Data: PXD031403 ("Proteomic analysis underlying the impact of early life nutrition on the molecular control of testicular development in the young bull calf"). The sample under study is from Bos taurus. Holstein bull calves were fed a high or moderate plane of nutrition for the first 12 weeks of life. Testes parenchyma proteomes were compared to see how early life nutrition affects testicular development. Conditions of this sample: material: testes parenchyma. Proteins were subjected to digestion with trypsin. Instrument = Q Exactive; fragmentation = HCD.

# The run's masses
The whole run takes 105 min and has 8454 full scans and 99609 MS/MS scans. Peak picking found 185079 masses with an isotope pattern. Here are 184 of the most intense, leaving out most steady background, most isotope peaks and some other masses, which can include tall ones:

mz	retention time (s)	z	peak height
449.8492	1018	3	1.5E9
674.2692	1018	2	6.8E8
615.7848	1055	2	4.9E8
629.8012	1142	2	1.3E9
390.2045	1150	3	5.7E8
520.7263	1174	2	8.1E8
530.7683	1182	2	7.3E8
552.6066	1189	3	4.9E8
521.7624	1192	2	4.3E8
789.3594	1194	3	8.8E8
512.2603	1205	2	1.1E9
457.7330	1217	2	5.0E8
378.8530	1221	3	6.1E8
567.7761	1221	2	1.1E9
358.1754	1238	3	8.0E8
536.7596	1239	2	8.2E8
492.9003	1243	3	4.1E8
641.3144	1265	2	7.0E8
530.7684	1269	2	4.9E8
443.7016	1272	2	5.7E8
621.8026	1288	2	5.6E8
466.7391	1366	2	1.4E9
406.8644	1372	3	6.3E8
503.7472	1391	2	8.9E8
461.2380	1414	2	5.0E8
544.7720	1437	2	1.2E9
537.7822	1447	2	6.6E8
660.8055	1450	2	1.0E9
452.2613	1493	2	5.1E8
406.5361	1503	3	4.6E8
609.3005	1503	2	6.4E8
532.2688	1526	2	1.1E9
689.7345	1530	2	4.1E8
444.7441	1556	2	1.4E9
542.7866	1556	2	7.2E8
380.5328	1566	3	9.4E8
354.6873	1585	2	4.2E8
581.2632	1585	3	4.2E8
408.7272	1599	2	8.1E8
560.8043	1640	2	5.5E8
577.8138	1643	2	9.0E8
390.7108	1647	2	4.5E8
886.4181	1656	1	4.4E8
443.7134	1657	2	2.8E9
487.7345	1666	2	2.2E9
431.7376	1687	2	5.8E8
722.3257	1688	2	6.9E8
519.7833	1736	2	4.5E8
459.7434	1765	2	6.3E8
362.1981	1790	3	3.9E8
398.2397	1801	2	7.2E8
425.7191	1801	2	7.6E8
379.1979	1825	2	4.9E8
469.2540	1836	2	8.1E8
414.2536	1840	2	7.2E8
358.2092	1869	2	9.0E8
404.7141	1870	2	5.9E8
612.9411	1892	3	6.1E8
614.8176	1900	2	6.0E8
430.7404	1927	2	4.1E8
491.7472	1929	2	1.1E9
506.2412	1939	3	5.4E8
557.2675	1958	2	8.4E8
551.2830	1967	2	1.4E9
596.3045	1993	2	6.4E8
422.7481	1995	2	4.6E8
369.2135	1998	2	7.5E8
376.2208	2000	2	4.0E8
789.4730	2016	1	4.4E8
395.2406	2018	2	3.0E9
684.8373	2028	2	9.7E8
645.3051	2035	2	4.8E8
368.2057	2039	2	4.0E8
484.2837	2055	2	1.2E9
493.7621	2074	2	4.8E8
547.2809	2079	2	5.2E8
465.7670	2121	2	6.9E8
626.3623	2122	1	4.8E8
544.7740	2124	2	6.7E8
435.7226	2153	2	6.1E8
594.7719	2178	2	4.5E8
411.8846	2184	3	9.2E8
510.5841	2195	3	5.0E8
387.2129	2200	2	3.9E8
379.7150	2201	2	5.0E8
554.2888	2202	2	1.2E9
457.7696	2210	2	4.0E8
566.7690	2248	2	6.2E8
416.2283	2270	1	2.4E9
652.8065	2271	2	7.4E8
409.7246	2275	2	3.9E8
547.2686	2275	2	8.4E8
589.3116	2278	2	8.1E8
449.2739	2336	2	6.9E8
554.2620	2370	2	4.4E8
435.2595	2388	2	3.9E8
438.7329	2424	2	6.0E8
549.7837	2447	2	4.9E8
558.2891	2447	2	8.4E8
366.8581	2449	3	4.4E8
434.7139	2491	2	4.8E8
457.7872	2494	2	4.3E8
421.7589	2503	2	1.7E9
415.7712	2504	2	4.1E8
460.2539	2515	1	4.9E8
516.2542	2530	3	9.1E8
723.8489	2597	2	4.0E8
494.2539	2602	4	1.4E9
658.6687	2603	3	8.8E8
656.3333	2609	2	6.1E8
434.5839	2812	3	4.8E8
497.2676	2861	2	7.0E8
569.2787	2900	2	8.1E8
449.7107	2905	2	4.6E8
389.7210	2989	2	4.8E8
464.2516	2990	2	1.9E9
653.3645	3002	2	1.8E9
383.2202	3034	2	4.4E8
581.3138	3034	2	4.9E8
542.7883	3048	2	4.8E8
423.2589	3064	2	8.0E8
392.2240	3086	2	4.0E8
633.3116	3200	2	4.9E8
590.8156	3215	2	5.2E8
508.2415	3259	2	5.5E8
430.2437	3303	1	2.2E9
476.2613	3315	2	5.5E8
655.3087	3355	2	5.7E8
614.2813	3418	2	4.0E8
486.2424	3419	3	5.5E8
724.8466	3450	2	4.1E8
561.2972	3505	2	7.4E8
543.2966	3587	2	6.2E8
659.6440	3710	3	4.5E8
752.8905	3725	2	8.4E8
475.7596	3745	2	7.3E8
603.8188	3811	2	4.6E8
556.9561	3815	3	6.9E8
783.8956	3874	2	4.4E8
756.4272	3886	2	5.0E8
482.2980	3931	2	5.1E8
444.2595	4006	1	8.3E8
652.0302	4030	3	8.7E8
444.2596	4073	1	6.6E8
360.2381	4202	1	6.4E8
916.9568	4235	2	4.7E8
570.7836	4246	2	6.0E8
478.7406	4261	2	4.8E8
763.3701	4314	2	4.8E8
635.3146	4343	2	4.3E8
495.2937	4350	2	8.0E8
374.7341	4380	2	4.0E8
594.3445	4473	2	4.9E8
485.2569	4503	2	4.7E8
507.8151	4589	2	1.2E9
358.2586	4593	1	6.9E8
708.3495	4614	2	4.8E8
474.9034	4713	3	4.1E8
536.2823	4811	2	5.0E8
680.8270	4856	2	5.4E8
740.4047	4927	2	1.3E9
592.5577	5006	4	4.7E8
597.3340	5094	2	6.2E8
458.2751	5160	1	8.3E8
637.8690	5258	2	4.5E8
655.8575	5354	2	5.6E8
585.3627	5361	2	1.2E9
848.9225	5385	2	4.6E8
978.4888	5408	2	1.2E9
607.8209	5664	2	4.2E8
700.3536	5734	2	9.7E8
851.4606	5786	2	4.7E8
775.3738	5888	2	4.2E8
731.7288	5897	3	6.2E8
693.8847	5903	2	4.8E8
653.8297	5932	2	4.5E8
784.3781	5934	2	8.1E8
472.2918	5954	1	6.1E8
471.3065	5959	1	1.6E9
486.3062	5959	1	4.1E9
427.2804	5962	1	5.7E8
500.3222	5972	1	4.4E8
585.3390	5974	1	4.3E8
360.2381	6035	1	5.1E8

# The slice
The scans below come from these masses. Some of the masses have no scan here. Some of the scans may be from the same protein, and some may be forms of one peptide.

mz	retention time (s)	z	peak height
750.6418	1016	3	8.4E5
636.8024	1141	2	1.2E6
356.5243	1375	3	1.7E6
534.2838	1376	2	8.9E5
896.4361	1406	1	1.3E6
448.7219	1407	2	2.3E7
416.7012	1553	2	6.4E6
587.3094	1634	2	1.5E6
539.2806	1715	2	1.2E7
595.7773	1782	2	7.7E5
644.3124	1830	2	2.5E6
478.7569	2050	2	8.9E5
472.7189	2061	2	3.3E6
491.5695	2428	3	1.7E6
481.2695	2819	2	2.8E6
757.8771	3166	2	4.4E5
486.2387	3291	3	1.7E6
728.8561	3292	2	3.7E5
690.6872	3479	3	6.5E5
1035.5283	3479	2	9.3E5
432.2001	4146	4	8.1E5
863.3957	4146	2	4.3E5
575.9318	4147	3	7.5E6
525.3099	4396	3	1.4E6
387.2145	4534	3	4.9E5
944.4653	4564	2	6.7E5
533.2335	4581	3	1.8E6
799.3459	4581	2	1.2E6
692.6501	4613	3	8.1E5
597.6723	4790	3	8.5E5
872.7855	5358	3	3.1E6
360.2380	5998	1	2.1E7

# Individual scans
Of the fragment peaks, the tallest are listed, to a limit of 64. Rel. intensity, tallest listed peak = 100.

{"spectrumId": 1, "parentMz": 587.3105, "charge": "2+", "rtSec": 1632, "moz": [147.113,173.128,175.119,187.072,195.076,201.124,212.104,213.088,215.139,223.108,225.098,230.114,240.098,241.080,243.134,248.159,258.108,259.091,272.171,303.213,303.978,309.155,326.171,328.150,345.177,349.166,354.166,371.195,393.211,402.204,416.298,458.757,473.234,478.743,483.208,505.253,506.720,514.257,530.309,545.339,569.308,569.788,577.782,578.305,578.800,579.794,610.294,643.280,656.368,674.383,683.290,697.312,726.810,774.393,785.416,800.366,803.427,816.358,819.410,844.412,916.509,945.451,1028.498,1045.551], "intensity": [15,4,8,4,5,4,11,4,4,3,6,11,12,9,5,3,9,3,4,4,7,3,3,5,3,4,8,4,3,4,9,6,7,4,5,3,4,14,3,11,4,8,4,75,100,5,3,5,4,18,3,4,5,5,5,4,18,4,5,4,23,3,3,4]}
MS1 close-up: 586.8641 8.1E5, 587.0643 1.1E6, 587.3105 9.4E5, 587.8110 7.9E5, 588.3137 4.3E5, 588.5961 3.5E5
Peak identities: [(578.80, "prec-NH3^2+"), (578.31, "prec-H2O^2+"), (916.51, "y7"), (803.43, "y6"), (674.38, "y5"), (147.11, "y1"), (514.26, "b8^2+"), (240.10, "b2-H2O"), (545.34, "y4"), (230.11, "a2"), (258.11, "b2"), (241.08, "b2-NH3"), (416.30, "y3"), (354.17, "b3-NH3"), (458.76, "y7^2+"), (243.13, "int(EL)"), (785.42, "y6-H2O"), (483.21, "b4-NH3"), (303.21, "y2"), (656.37, "y5-H2O"), (371.20, "b3"), (215.14, "int(EL-CO)"), (1045.55, "y8"), (505.25, "b8-H2O^2+"), (259.09, "int(EE)"), (393.21, "y6-H2O^2+")]
Possible peptides:
1. QELEEEIRK, probability 0.99
From: a variant or close relative of AIG1-type G domain-containing protein (LOC768255, A0A3Q1MAF9)

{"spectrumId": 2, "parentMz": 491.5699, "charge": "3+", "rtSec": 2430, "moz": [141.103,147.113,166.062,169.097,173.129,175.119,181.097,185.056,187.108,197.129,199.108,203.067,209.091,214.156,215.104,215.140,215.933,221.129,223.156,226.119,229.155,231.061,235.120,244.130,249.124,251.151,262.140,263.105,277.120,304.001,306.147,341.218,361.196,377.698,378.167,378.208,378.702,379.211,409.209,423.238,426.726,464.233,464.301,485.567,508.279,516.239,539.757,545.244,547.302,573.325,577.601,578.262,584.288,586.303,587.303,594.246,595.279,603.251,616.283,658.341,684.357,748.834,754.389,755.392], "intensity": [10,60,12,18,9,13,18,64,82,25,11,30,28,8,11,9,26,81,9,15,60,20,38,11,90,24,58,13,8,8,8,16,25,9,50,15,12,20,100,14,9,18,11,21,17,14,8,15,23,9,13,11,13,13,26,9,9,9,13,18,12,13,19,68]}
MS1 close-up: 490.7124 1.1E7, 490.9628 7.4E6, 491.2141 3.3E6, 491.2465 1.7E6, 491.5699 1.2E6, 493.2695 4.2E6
Peak identities: [(755.39, "y6"), (547.30, "y4"), (485.57, "prec-H2O^3+"), (378.21, "y6^2+"), (516.24, "y8^2+"), (616.28, "y10^2+"), (175.12, "y1"), (684.36, "y5"), (214.16, "a2")]
Possible peptides:
1. QLAEM(ox)EAHWVSR, probability 0.90
From: a variant or close relative of AIG1-type G domain-containing protein (LOC768255, A0A3Q1MAF9)

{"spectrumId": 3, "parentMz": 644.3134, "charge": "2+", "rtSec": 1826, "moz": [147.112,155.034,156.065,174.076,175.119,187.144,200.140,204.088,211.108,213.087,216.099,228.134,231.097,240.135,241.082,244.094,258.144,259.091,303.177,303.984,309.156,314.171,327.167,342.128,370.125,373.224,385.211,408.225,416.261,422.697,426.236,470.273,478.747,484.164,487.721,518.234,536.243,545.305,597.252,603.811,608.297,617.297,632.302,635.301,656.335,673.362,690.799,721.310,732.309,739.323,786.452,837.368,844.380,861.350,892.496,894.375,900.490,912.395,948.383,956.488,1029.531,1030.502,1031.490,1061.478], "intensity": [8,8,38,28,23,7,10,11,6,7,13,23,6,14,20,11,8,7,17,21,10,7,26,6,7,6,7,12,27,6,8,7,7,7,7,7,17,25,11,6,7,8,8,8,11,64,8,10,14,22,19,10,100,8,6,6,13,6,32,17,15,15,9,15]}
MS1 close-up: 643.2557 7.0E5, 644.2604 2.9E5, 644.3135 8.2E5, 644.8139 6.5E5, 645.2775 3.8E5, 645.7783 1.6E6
Peak identities: [(673.36, "y5"), (416.26, "y3"), (545.31, "y4"), (175.12, "y1"), (241.08, "b2-H2O"), (786.45, "y6"), (303.18, "y2"), (1029.53, "y8"), (900.49, "y7"), (656.34, "y5-NH3"), (597.25, "b5-H2O"), (635.30, "prec-H2O^2+"), (259.09, "b2"), (484.16, "b4-H2O"), (385.21, "y6-NH3^2+"), (370.13, "b3-H2O"), (231.10, "a2")]
Possible peptides:
1. EEENIQEIQR, probability 0.99
From: Double PHD fingers 3 (DPF3, A0ABI0P5R0)

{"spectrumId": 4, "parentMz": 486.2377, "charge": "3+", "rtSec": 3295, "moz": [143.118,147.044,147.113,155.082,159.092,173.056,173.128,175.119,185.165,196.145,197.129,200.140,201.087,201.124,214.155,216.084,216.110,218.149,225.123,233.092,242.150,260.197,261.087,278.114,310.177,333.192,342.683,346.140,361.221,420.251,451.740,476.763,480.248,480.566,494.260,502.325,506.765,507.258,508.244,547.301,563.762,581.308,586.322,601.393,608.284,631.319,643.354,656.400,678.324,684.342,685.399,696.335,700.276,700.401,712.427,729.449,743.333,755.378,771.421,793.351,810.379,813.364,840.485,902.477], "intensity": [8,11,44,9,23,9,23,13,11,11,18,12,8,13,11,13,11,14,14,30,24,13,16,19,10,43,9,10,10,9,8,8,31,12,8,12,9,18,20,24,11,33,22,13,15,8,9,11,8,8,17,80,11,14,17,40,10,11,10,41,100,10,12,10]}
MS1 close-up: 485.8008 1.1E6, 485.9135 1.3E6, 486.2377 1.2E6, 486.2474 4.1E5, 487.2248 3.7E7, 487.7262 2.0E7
Relative to scan 2, the neutral mass is about 16.00 Da lighter. The peaks in common include that scan's y1 and y4. Shifted by that mass, divided by the ion's charge: that scan's y8^2+ to 508.24, y10^2+ to 608.28.
Peak identities: [(242.15, "b2"), (547.30, "y4"), (159.09, "W immonium"), (508.24, "y8^2+"), (608.28, "y10^2+"), (225.12, "b2-NH3"), (175.12, "y1"), (480.57, "prec-NH3^3+"), (214.16, "a2"), (563.76, "y9-H2O^2+"), (361.22, "y3"), (342.68, "y5^2+")]
Possible peptides:
1. QLAEMEAHWVSR, probability 0.99
From: a variant or close relative of AIG1-type G domain-containing protein (LOC768255, A0A3Q1MAF9)

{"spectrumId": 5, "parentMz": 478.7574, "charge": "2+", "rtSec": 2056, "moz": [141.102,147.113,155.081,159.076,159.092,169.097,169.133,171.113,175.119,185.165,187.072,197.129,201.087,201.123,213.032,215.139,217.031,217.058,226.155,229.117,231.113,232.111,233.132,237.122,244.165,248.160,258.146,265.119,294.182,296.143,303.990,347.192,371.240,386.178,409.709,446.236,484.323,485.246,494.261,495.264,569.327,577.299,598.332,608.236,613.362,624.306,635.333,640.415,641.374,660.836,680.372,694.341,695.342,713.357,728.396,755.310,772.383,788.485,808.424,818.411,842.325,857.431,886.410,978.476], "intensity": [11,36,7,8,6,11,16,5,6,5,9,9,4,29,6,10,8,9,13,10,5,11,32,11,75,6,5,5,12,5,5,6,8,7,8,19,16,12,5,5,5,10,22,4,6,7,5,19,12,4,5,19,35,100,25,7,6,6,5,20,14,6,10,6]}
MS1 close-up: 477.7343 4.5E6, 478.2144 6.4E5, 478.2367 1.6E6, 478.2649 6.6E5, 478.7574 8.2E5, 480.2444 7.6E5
Peak identities: [(201.12, "a2"), (728.40, "y6"), (229.12, "b2"), (371.24, "y3"), (613.36, "y5"), (175.12, "y1"), (857.43, "y7")]
Possible peptides:
1. VEDLEPVR, probability 0.90
From: ATP-dependent RNA helicase DHX29 (DHX29, E1B9N7)

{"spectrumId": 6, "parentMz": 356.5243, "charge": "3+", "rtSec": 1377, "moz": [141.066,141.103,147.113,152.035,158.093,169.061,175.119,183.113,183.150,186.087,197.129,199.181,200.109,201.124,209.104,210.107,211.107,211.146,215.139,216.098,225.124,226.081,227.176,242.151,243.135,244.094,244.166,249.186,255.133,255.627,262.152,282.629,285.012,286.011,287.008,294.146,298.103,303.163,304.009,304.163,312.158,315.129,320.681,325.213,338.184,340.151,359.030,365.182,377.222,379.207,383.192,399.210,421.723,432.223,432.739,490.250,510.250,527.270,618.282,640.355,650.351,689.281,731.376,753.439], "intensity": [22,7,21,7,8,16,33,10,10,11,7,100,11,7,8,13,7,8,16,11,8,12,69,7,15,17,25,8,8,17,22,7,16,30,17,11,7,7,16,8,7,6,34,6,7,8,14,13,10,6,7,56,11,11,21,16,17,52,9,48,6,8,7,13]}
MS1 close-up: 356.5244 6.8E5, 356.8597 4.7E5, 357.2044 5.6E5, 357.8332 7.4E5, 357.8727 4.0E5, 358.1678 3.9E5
Peak identities: [(399.21, "y3"), (527.27, "y4"), (640.36, "y5"), (320.68, "y5^2+"), (175.12, "y1"), (262.15, "y2"), (432.74, "y7-H2O^2+"), (255.63, "y4-NH3^2+"), (169.06, "b2-NH3"), (490.25, "y8-NH3^2+"), (753.44, "y6"), (200.11, "y3^2+"), (186.09, "b2"), (377.22, "y6^2+"), (255.13, "y4-H2O^2+"), (158.09, "a2"), (298.10, "b3-NH3"), (315.13, "b3"), (379.21, "int(LQH)")]
Possible peptides:
1. ANELLQHSR, probability 0.99
From: Nuclear pore complex protein Nup155 (NUP155, A0A3Q1M9F3)

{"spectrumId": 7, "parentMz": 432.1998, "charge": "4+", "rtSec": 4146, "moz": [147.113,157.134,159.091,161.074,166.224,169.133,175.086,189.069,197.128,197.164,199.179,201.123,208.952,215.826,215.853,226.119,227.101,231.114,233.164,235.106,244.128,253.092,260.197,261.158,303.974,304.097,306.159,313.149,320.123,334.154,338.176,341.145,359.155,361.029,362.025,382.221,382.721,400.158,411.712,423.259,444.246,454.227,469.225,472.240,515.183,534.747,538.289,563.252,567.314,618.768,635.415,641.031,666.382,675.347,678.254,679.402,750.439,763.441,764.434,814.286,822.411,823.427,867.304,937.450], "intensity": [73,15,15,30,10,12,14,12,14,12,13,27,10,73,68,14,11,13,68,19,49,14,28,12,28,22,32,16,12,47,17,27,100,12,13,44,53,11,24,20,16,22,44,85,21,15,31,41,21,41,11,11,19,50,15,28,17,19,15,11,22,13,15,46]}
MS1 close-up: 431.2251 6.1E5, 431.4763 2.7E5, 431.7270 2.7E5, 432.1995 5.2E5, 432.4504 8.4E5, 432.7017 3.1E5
Peak identities: [(359.16, "b3"), (472.24, "b4"), (147.11, "y1"), (675.35, "y5"), (244.13, "b2"), (937.45, "y7"), (469.23, "y7^2+"), (618.77, "y10-H2O^2+"), (563.25, "y9^2+"), (538.29, "y4"), (161.07, "int(GM-CO)"), (260.20, "y2"), (341.15, "b3-H2O"), (411.71, "y6^2+"), (304.10, "int(GMD)"), (822.41, "y6"), (454.23, "b4-H2O"), (423.26, "y3"), (338.18, "y5^2+"), (313.15, "y7^3+"), (444.25, "a4"), (534.75, "y8^2+"), (253.09, "int(HD)"), (226.12, "b2-H2O"), (189.07, "int(GM)"), (227.10, "b2-NH3")]
Possible peptides:
1. KDDLEGMDFHDYLK, probability 0.99
From: AIG1-type G domain-containing protein (LOC768255, A0A3Q1MAF9)

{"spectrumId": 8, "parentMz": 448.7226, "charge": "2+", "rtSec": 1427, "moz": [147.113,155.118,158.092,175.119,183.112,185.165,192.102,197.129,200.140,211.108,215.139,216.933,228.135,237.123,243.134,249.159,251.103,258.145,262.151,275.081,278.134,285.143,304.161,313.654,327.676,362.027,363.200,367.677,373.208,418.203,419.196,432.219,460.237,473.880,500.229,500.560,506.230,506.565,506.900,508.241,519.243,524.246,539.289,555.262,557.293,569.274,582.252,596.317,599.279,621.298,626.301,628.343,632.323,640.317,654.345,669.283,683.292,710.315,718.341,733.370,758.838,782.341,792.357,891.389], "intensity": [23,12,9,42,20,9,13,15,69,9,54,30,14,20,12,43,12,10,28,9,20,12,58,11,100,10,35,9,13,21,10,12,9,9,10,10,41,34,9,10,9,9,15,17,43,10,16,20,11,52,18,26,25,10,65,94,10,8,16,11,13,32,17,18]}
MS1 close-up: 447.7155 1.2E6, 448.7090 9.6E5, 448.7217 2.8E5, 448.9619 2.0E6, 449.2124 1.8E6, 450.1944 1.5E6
Peak identities: [(632.32, "y5"), (147.11, "y1"), (237.12, "a2"), (733.37, "y6"), (258.15, "y2-NH3"), (519.24, "y4")]
Possible peptides:
1. YTLEDQK, probability 0.90
From: AIG1-type G domain-containing protein (LOC768255, A0A3Q1MAF9)
Apparently also in the isolation window: ELPPSPEK (2+, m/z 448.74): b2 243.13, y3 373.21, y4 460.24, y5 557.29, y6 654.35

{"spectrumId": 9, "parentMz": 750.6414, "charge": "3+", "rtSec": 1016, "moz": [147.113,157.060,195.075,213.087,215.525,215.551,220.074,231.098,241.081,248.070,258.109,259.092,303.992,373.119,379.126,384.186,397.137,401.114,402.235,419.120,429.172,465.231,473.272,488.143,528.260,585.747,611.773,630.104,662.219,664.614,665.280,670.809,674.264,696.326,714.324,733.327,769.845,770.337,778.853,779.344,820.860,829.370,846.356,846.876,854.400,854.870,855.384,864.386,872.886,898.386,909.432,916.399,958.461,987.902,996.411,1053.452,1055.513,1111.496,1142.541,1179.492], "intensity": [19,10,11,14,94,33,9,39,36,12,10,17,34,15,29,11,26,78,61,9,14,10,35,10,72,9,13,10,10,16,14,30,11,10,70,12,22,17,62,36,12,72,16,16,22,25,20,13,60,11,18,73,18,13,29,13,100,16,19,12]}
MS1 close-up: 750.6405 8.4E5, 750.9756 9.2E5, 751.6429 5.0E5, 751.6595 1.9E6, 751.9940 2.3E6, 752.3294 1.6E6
Peak identities: [(401.11, "b3-H2O"), (916.40, "y17^2+"), (829.37, "y15^2+"), (714.32, "y13^2+"), (778.85, "y14^2+"), (402.24, "y4"), (872.89, "y16^2+"), (231.10, "a2"), (241.08, "b2-H2O"), (473.27, "y5"), (670.81, "y12^2+"), (996.41, "y18^2+"), (854.40, "y8"), (769.85, "y14-H2O^2+"), (147.11, "y1"), (259.09, "b2"), (770.34, "y14-NH3^2+"), (1111.50, "y10"), (664.61, "y18^3+"), (987.90, "y18-NH3^2+"), (611.77, "y11-NH3^2+"), (248.07, "int(C(cam)S)"), (820.86, "y15-NH3^2+"), (488.14, "b4-H2O"), (258.11, "int(QE)"), (419.12, "b3"), (220.07, "int(C(cam)S-CO)")]
Possible peptides:
1. EEC(cam)SSTESTQQEHEDAPGTK, probability 0.99
From: Pleckstrin homology-like domain family B member 1 (PHLDB1, G3N336)

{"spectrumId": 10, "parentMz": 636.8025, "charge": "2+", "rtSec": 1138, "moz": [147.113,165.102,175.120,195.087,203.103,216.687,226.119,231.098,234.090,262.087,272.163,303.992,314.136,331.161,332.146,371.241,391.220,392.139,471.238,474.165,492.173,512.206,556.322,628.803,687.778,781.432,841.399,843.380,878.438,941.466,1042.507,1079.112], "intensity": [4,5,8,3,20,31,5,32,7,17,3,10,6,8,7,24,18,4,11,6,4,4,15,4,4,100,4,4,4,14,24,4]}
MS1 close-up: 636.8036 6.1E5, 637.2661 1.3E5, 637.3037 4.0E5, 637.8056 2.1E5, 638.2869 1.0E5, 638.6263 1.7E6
Peak identities: [(781.43, "y7"), (231.10, "b2"), (1042.51, "y9"), (371.24, "y3"), (203.10, "a2"), (391.22, "y7^2+"), (262.09, "int(TC(cam))"), (556.32, "y5"), (941.47, "y8"), (471.24, "y8^2+"), (175.12, "y1"), (234.09, "int(TC(cam)-CO)"), (332.15, "b3"), (314.14, "b3-H2O"), (474.17, "b4-H2O"), (226.12, "int(PQ)"), (492.17, "b4")]
Possible peptides:
1. TETC(cam)PQGQPVR, probability 0.99
From: S1 RNA-binding domain-containing protein 1 (SRBD1, G3N3X2)

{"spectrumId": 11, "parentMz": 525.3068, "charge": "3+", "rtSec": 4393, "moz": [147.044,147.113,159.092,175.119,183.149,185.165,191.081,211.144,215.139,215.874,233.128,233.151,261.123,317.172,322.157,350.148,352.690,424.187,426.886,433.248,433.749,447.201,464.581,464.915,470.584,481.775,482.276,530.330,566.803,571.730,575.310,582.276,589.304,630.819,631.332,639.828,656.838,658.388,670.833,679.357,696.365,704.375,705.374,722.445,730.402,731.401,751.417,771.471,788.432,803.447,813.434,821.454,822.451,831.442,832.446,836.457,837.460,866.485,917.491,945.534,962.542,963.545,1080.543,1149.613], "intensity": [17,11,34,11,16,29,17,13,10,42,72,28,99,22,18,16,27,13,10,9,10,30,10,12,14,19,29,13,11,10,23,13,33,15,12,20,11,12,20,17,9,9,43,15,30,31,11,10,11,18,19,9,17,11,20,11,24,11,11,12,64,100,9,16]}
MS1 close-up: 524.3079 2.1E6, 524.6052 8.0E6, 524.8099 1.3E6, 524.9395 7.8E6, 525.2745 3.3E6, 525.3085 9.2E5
Peak identities: none
Possible peptides: unassigned

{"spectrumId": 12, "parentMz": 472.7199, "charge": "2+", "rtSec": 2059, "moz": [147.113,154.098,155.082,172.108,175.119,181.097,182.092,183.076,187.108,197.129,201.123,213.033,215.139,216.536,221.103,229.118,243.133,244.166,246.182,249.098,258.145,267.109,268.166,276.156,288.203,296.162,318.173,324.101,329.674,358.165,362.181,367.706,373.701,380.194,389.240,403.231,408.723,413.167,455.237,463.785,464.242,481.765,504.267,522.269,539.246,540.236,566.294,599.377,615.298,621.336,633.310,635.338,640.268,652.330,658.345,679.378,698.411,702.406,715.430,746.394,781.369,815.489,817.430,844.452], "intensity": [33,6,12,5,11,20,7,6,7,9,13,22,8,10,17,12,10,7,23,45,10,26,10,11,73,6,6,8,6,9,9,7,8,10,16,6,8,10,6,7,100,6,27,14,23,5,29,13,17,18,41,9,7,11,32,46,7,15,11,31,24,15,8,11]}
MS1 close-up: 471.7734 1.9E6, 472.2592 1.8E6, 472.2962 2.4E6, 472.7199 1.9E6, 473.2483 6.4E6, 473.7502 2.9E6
Peak identities: [(147.11, "y1"), (781.37, "y6"), (621.34, "y5"), (522.27, "y4"), (324.10, "b2")]
Possible peptides:
1. YC(cam)VFNNK, probability 0.90
From: AIG1-type G domain-containing protein (LOC768255, A0A3Q1MAF9)
Apparently also in the isolation window: EHIYDLR (2+, m/z 473.24): y1 175.12, b2 267.11, y2 288.20, b3 380.19, y3 403.23, y4 566.29, y5 679.38

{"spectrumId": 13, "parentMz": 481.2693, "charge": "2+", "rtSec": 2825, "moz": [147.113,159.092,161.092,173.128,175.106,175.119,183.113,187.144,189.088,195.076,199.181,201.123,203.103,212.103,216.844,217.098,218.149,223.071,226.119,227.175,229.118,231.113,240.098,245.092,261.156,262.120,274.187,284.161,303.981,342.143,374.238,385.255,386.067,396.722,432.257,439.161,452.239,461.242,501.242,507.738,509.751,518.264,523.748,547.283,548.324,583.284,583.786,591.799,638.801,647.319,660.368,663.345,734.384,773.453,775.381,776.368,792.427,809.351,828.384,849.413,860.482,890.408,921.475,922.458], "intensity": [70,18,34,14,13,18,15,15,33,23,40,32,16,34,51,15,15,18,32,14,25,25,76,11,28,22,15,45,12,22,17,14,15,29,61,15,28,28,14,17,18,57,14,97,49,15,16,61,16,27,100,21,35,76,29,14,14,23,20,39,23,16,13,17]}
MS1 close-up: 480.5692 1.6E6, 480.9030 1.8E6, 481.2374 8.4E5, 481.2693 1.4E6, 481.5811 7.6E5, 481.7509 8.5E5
Peak identities: [(660.37, "y6"), (547.28, "y5"), (773.45, "y7"), (432.26, "y4"), (284.16, "b3-H2O"), (161.09, "a2"), (189.09, "b2"), (860.48, "y8"), (175.12, "y1"), (274.19, "y2")]
Possible peptides:
1. TSLLDTGVR, probability 0.99
From: Double PHD fingers 3 (DPF3, A0ABI0P5R0)
Apparently also in the isolation window: LDADYPLR (2+, m/z 481.75): b2 229.12, y3 385.26, y5 663.35, y6 734.38, y7 849.41

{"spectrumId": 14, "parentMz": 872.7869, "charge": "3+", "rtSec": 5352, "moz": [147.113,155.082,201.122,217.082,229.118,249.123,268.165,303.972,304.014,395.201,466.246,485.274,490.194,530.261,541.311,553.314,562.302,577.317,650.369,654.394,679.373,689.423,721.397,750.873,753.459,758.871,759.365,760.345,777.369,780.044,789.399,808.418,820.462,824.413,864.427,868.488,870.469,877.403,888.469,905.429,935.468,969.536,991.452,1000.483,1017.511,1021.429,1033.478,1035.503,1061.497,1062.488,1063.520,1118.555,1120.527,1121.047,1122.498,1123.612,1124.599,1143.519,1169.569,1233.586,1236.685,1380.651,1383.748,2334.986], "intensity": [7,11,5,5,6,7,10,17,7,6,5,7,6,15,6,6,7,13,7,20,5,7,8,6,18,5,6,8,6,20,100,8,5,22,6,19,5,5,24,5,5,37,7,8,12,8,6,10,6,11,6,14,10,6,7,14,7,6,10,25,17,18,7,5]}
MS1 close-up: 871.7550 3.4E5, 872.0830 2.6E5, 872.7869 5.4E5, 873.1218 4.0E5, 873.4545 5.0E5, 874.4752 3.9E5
Peak identities: [(789.40, "y7"), (969.54, "b9"), (1233.59, "y11"), (888.47, "y8"), (824.41, "y15^2+"), (654.39, "b6"), (868.49, "b8"), (753.46, "b7"), (1380.65, "y12"), (1236.69, "b12"), (530.26, "int(PGLFD)"), (1123.61, "b11"), (1118.56, "y10"), (577.32, "y5"), (1017.51, "y9"), (155.08, "int(PG)"), (268.17, "int(PGL)"), (1000.48, "y9-NH3"), (1383.75, "b13"), (147.11, "y1"), (562.30, "b11^2+"), (485.27, "b9^2+"), (395.20, "y7^2+"), (541.31, "b5"), (229.12, "int(EV)"), (201.12, "int(EV-CO)"), (870.47, "y8-H2O"), (217.08, "int(DT)")]
Possible peptides:
1. GREVVIVDTPGLFDTEVPDSETLK, probability 0.99
From: AIG1-type G domain-containing protein (LOC768255, A0A3Q1MAF9)

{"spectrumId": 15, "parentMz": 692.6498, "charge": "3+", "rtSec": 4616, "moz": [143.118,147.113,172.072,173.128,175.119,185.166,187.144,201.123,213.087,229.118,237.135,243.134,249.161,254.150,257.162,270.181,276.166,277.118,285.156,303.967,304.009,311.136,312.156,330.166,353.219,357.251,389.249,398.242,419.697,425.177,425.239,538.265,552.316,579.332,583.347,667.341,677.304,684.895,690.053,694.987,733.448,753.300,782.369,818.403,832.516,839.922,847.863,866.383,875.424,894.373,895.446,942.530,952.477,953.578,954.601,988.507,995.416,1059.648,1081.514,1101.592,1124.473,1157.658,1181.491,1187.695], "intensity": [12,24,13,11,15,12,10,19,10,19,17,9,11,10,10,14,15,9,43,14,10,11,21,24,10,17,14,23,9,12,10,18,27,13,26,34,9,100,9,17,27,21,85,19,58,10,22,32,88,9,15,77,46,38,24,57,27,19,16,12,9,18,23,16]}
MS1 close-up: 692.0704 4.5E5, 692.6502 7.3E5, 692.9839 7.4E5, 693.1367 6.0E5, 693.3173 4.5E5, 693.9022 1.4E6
Peak identities: [(782.37, "y6"), (952.48, "y8"), (667.34, "y5"), (866.38, "b9"), (552.32, "y4"), (995.42, "b10"), (1181.49, "b12"), (753.30, "b8"), (1081.51, "y9"), (276.17, "y2"), (175.12, "y1"), (895.45, "y7"), (389.25, "y3"), (1124.47, "b11")]
Possible peptides:
1. MDGPHGSALEEGLDDYLTR, probability 0.99
From: Centrosomal protein of 120 kDa (CEP120, A0JN62)

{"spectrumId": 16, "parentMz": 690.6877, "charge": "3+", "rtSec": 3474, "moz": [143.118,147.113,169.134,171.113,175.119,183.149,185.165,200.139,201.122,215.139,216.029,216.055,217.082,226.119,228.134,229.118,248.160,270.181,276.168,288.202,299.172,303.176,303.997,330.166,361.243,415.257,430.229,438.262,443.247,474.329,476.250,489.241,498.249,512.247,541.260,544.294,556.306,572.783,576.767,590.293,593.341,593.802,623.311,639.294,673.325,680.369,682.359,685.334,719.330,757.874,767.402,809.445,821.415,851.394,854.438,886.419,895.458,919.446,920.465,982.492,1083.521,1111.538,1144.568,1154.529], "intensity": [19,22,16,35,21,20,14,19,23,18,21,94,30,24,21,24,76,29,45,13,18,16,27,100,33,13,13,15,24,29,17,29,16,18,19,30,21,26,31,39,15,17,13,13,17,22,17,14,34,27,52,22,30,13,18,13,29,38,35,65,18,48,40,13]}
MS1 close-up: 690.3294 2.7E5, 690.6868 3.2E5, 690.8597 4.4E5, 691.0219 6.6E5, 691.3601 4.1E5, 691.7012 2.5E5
Peak identities: [(1144.57, "y11"), (590.29, "y6"), (919.45, "y9"), (719.33, "y7"), (489.24, "y5"), (757.87, "y15^2+"), (572.78, "y11^2+"), (556.31, "b6"), (175.12, "y1"), (303.18, "y3"), (623.31, "y12^2+")]
Possible peptides:
1. AGLSQVPTATPQSLETGEGAR, probability 0.90
From: Double PHD fingers 3 (DPF3, A0ABI0P5R0)
Apparently also in the isolation window: GLVESQSSFGTLR (2+, m/z 690.86): b2 171.11, b3 270.18, y2 288.20, y5 593.34, y6 680.37, y7 767.40, y8 895.46, y9 982.49, y10 1111.54

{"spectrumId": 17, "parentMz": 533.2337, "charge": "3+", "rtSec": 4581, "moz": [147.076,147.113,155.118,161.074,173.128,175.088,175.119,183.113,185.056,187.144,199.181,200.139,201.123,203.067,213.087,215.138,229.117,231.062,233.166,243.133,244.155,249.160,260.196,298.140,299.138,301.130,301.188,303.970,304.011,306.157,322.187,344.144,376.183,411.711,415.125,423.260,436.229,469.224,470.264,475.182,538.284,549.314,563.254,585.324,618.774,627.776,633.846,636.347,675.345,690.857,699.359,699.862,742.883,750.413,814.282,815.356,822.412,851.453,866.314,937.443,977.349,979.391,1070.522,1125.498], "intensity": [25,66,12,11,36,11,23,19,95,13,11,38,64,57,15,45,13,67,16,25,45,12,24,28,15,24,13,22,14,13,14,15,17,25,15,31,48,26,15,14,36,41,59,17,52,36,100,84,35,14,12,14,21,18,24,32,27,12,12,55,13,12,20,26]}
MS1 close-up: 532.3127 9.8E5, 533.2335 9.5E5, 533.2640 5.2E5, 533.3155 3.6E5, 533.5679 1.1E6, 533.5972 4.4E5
Relative to scan 7, the neutral mass is about 128.09 Da lighter. The peaks in common include that scan's y3, y4, y5, y6, y6^2+, y7, y7^2+ and y9^2+. Moved by the same mass: that scan's b3 to 231.06 (b2 here), b4 to 344.14 (b3 here).
Peak identities: [(231.06, "b2"), (147.11, "y1"), (563.25, "y9^2+"), (203.07, "a2"), (937.44, "y7"), (618.77, "y10-H2O^2+"), (538.28, "y4"), (627.78, "y10^2+"), (675.35, "y5"), (423.26, "y3"), (822.41, "y6"), (469.22, "y7^2+"), (1125.50, "y9"), (411.71, "y6^2+"), (260.20, "y2"), (344.14, "b3")]
Possible peptides:
1. DDLEGMDFHDYLK, probability 0.99
From: AIG1-type G domain-containing protein (LOC768255, A0A3Q1MAF9)
Apparently also in the isolation window: NLYHSEAFSINFR (3+, m/z 533.26): y1 175.12, y2 322.19, y3 436.23, y4 549.31, y5 636.35, y9 1070.52

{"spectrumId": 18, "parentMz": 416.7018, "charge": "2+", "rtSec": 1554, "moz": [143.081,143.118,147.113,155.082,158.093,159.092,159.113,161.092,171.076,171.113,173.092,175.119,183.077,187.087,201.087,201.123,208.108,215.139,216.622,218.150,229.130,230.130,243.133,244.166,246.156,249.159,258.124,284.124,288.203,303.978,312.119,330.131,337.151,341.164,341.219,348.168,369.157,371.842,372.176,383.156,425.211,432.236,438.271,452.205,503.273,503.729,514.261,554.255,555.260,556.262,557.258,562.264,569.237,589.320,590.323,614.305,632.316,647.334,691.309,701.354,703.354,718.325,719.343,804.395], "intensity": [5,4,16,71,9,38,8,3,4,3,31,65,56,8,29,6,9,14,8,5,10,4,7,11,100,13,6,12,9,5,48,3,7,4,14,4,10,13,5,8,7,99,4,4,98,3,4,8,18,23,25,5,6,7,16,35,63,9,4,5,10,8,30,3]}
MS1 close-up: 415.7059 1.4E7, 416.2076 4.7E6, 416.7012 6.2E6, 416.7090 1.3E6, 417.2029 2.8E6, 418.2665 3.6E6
Peak identities: [(246.16, "y2"), (432.24, "y3"), (503.27, "y4"), (175.12, "y1"), (632.32, "y5"), (183.08, "b2-H2O"), (312.12, "b3-H2O"), (159.09, "W immonium"), (614.31, "y5-H2O"), (173.09, "a2"), (201.09, "b2"), (703.35, "y6"), (229.13, "y2-NH3"), (158.09, "y1-NH3"), (383.16, "b4-H2O"), (258.12, "int(AW)"), (569.24, "b5-H2O"), (230.13, "int(AW-CO)"), (330.13, "b3")]
Possible peptides:
1. EAEAWAR, probability 0.99
From: Small ribosomal subunit protein mS26 (MRPS26, Q3SZ86)

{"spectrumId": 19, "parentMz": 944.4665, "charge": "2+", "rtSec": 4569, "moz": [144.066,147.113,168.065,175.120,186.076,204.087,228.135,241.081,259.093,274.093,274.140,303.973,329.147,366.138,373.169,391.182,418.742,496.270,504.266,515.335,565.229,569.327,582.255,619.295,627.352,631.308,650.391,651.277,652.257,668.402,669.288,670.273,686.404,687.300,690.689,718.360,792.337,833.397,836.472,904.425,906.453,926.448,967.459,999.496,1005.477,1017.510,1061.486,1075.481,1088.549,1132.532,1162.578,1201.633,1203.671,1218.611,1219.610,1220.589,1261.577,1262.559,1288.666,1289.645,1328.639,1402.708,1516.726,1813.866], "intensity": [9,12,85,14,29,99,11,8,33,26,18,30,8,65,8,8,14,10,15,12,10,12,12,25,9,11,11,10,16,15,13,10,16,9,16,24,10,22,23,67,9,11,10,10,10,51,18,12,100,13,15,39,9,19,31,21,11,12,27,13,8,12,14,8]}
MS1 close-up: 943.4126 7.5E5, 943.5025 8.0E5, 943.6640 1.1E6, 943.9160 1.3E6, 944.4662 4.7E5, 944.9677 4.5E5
Peak identities: [(1088.55, "y10"), (904.43, "y8"), (1017.51, "y9"), (1201.63, "y11"), (259.09, "b2"), (1288.67, "y12"), (619.30, "y5"), (718.36, "y6"), (833.40, "y7"), (504.27, "y4"), (669.29, "b6-H2O"), (582.26, "b5-H2O"), (1402.71, "y13"), (147.11, "y1"), (670.27, "b6-NH3"), (999.50, "y9-H2O"), (687.30, "b6"), (391.18, "y3"), (241.08, "b2-H2O"), (373.17, "y3-H2O")]
Possible peptides:
1. EELNNSIAIADVDLEDK, probability 0.99
From: S1 RNA-binding domain-containing protein 1 (SRBD1, G3N3X2)

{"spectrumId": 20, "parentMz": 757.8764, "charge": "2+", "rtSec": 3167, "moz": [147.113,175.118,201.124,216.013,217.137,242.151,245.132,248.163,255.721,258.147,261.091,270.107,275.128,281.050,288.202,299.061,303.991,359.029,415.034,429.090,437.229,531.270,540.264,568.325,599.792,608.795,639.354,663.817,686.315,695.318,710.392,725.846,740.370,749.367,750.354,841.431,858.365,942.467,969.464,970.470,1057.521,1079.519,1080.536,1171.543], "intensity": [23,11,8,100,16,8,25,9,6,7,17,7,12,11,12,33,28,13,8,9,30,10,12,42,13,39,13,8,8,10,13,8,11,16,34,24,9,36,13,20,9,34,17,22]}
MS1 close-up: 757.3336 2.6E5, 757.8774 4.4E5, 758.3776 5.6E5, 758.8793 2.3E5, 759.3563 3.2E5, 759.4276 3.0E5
Peak identities: [(568.33, "y6"), (245.13, "b2"), (841.43, "y9"), (1171.54, "y12"), (970.47, "y10"), (749.37, "prec-NH3^2+"), (217.14, "a2"), (710.39, "y8"), (639.35, "y7"), (175.12, "y1"), (1057.52, "y11")]
Possible peptides:
1. MLVNSEMAAPGAPAR, probability 0.99
From: Melanoma-associated antigen D4 (MAGED4, A6QLI5)

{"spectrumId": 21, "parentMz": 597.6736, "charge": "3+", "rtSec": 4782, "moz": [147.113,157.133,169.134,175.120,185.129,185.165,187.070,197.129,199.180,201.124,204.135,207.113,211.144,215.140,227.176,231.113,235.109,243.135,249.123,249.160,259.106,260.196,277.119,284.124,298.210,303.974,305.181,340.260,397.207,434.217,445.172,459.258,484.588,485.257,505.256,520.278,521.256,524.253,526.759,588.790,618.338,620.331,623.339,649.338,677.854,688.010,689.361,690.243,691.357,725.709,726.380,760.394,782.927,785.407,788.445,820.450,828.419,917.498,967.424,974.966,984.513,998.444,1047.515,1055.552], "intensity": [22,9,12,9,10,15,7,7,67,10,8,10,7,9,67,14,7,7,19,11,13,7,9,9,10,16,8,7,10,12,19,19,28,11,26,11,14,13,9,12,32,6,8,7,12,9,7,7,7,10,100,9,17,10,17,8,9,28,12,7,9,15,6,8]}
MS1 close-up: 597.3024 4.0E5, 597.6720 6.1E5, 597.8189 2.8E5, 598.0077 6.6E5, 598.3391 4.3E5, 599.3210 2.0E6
Peak identities: none
Possible peptides: not identified

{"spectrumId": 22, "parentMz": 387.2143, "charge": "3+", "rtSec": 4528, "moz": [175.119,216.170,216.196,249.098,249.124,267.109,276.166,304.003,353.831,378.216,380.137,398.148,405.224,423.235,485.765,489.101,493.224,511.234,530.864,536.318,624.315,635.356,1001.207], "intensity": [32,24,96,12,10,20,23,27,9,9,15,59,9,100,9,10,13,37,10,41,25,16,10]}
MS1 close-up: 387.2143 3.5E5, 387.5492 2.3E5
Peak identities: [(423.24, "y3"), (398.15, "b3"), (536.32, "y4"), (511.23, "b4"), (175.12, "y1"), (624.32, "b5"), (276.17, "y2"), (267.11, "b2"), (380.14, "b3-H2O"), (493.22, "b4-H2O"), (249.10, "b2-H2O"), (249.12, "int(FT)"), (405.22, "y3-H2O")]
Possible peptides:
1. EHMILLFTR, probability 0.99
From: AIG1-type G domain-containing protein (LOC768255, A0A3Q1MAF9)

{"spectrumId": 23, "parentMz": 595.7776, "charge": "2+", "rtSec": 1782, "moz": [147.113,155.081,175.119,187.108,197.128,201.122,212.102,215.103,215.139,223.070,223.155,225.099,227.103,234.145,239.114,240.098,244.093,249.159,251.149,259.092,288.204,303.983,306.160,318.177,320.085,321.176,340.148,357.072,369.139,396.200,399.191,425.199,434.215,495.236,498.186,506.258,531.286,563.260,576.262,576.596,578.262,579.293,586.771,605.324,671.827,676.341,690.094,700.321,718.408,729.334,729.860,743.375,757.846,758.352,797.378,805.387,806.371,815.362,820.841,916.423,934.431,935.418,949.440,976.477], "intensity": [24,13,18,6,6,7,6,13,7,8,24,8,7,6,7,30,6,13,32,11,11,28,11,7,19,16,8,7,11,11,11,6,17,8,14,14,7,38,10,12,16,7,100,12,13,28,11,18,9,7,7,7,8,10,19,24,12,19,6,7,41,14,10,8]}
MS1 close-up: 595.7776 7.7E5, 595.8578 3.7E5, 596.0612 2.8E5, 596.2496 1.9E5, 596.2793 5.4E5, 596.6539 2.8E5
Peak identities: [(586.77, "prec-H2O^2+"), (934.43, "y7"), (563.26, "y4"), (240.10, "b2-NH3"), (676.34, "y5"), (805.39, "y6"), (175.12, "y1"), (434.22, "y3"), (498.19, "b4-NH3"), (369.14, "b3-NH3"), (306.16, "y2"), (916.42, "y7-H2O"), (239.11, "b2-H2O")]
Possible peptides:
1. QQEELEQMR, probability 0.99
From: Centrosomal protein of 120 kDa (CEP120, A0JN62)

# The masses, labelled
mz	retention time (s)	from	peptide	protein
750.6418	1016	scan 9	EEC(cam)SSTESTQQEHEDAPGTK	PHLDB1
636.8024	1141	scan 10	TETC(cam)PQGQPVR	SRBD1
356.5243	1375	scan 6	ANELLQHSR	NUP155
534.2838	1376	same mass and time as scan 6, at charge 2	ANELLQHSR	NUP155
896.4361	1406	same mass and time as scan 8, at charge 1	YTLEDQK	AIG1-type G domain-containing protein (A0A3Q1MAF9)
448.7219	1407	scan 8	YTLEDQK	AIG1-type G domain-containing protein (A0A3Q1MAF9)
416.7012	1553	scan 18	EAEAWAR	MRPS26
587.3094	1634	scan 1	QELEEEIRK	a variant or close relative of AIG1-type G domain-containing protein (A0A3Q1MAF9)
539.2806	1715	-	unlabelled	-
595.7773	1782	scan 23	QQEELEQMR	CEP120
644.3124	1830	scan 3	EEENIQEIQR	DPF3
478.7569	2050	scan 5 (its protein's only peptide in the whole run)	VEDLEPVR	DHX29 (rests on one peptide)
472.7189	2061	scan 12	YC(cam)VFNNK	AIG1-type G domain-containing protein (A0A3Q1MAF9)
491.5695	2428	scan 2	QLAEM(ox)EAHWVSR	a variant or close relative of AIG1-type G domain-containing protein (A0A3Q1MAF9)
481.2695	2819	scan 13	TSLLDTGVR	DPF3
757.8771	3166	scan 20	MLVNSEMAAPGAPAR	MAGED4
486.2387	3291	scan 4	QLAEMEAHWVSR	a variant or close relative of AIG1-type G domain-containing protein (A0A3Q1MAF9)
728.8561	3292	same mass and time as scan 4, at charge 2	QLAEMEAHWVSR	a variant or close relative of AIG1-type G domain-containing protein (A0A3Q1MAF9)
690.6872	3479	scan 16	AGLSQVPTATPQSLETGEGAR	DPF3
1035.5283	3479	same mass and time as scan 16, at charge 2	AGLSQVPTATPQSLETGEGAR	DPF3
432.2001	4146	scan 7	KDDLEGMDFHDYLK	AIG1-type G domain-containing protein (A0A3Q1MAF9)
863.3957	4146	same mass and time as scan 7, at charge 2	KDDLEGMDFHDYLK	AIG1-type G domain-containing protein (A0A3Q1MAF9)
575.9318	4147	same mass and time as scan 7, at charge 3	KDDLEGMDFHDYLK	AIG1-type G domain-containing protein (A0A3Q1MAF9)
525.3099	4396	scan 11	unlabelled	-
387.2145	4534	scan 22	EHMILLFTR	AIG1-type G domain-containing protein (A0A3Q1MAF9)
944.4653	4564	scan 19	EELNNSIAIADVDLEDK	SRBD1
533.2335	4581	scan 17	DDLEGMDFHDYLK	AIG1-type G domain-containing protein (A0A3Q1MAF9)
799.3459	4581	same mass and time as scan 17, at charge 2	DDLEGMDFHDYLK	AIG1-type G domain-containing protein (A0A3Q1MAF9)
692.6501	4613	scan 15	MDGPHGSALEEGLDDYLTR	CEP120
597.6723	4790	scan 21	unlabelled	-
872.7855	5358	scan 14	GREVVIVDTPGLFDTEVPDSETLK	AIG1-type G domain-containing protein (A0A3Q1MAF9)
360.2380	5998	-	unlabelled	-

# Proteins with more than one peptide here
- Scans 1, 2, 4, 7, 8, 12, 14, 17 and 22: 8 peptides of AIG1-type G domain-containing protein (LOC768255, A0A3Q1MAF9) or of its close relatives.
- Scans 3, 13 and 16: 3 peptides of Double PHD fingers 3 (DPF3, A0ABI0P5R0). These scans cover residues 54-74, 81-89 and 213-222 of its 456 residues.
- Scans 10 and 19: 2 peptides of S1 RNA-binding domain-containing protein 1 (SRBD1, G3N3X2). These scans cover residues 100-116 and 200-210 of its 1008 residues.
- Scans 15 and 23: 2 peptides of Centrosomal protein of 120 kDa (CEP120, A0JN62). These scans cover residues 874-882 and 930-948 of its 987 residues.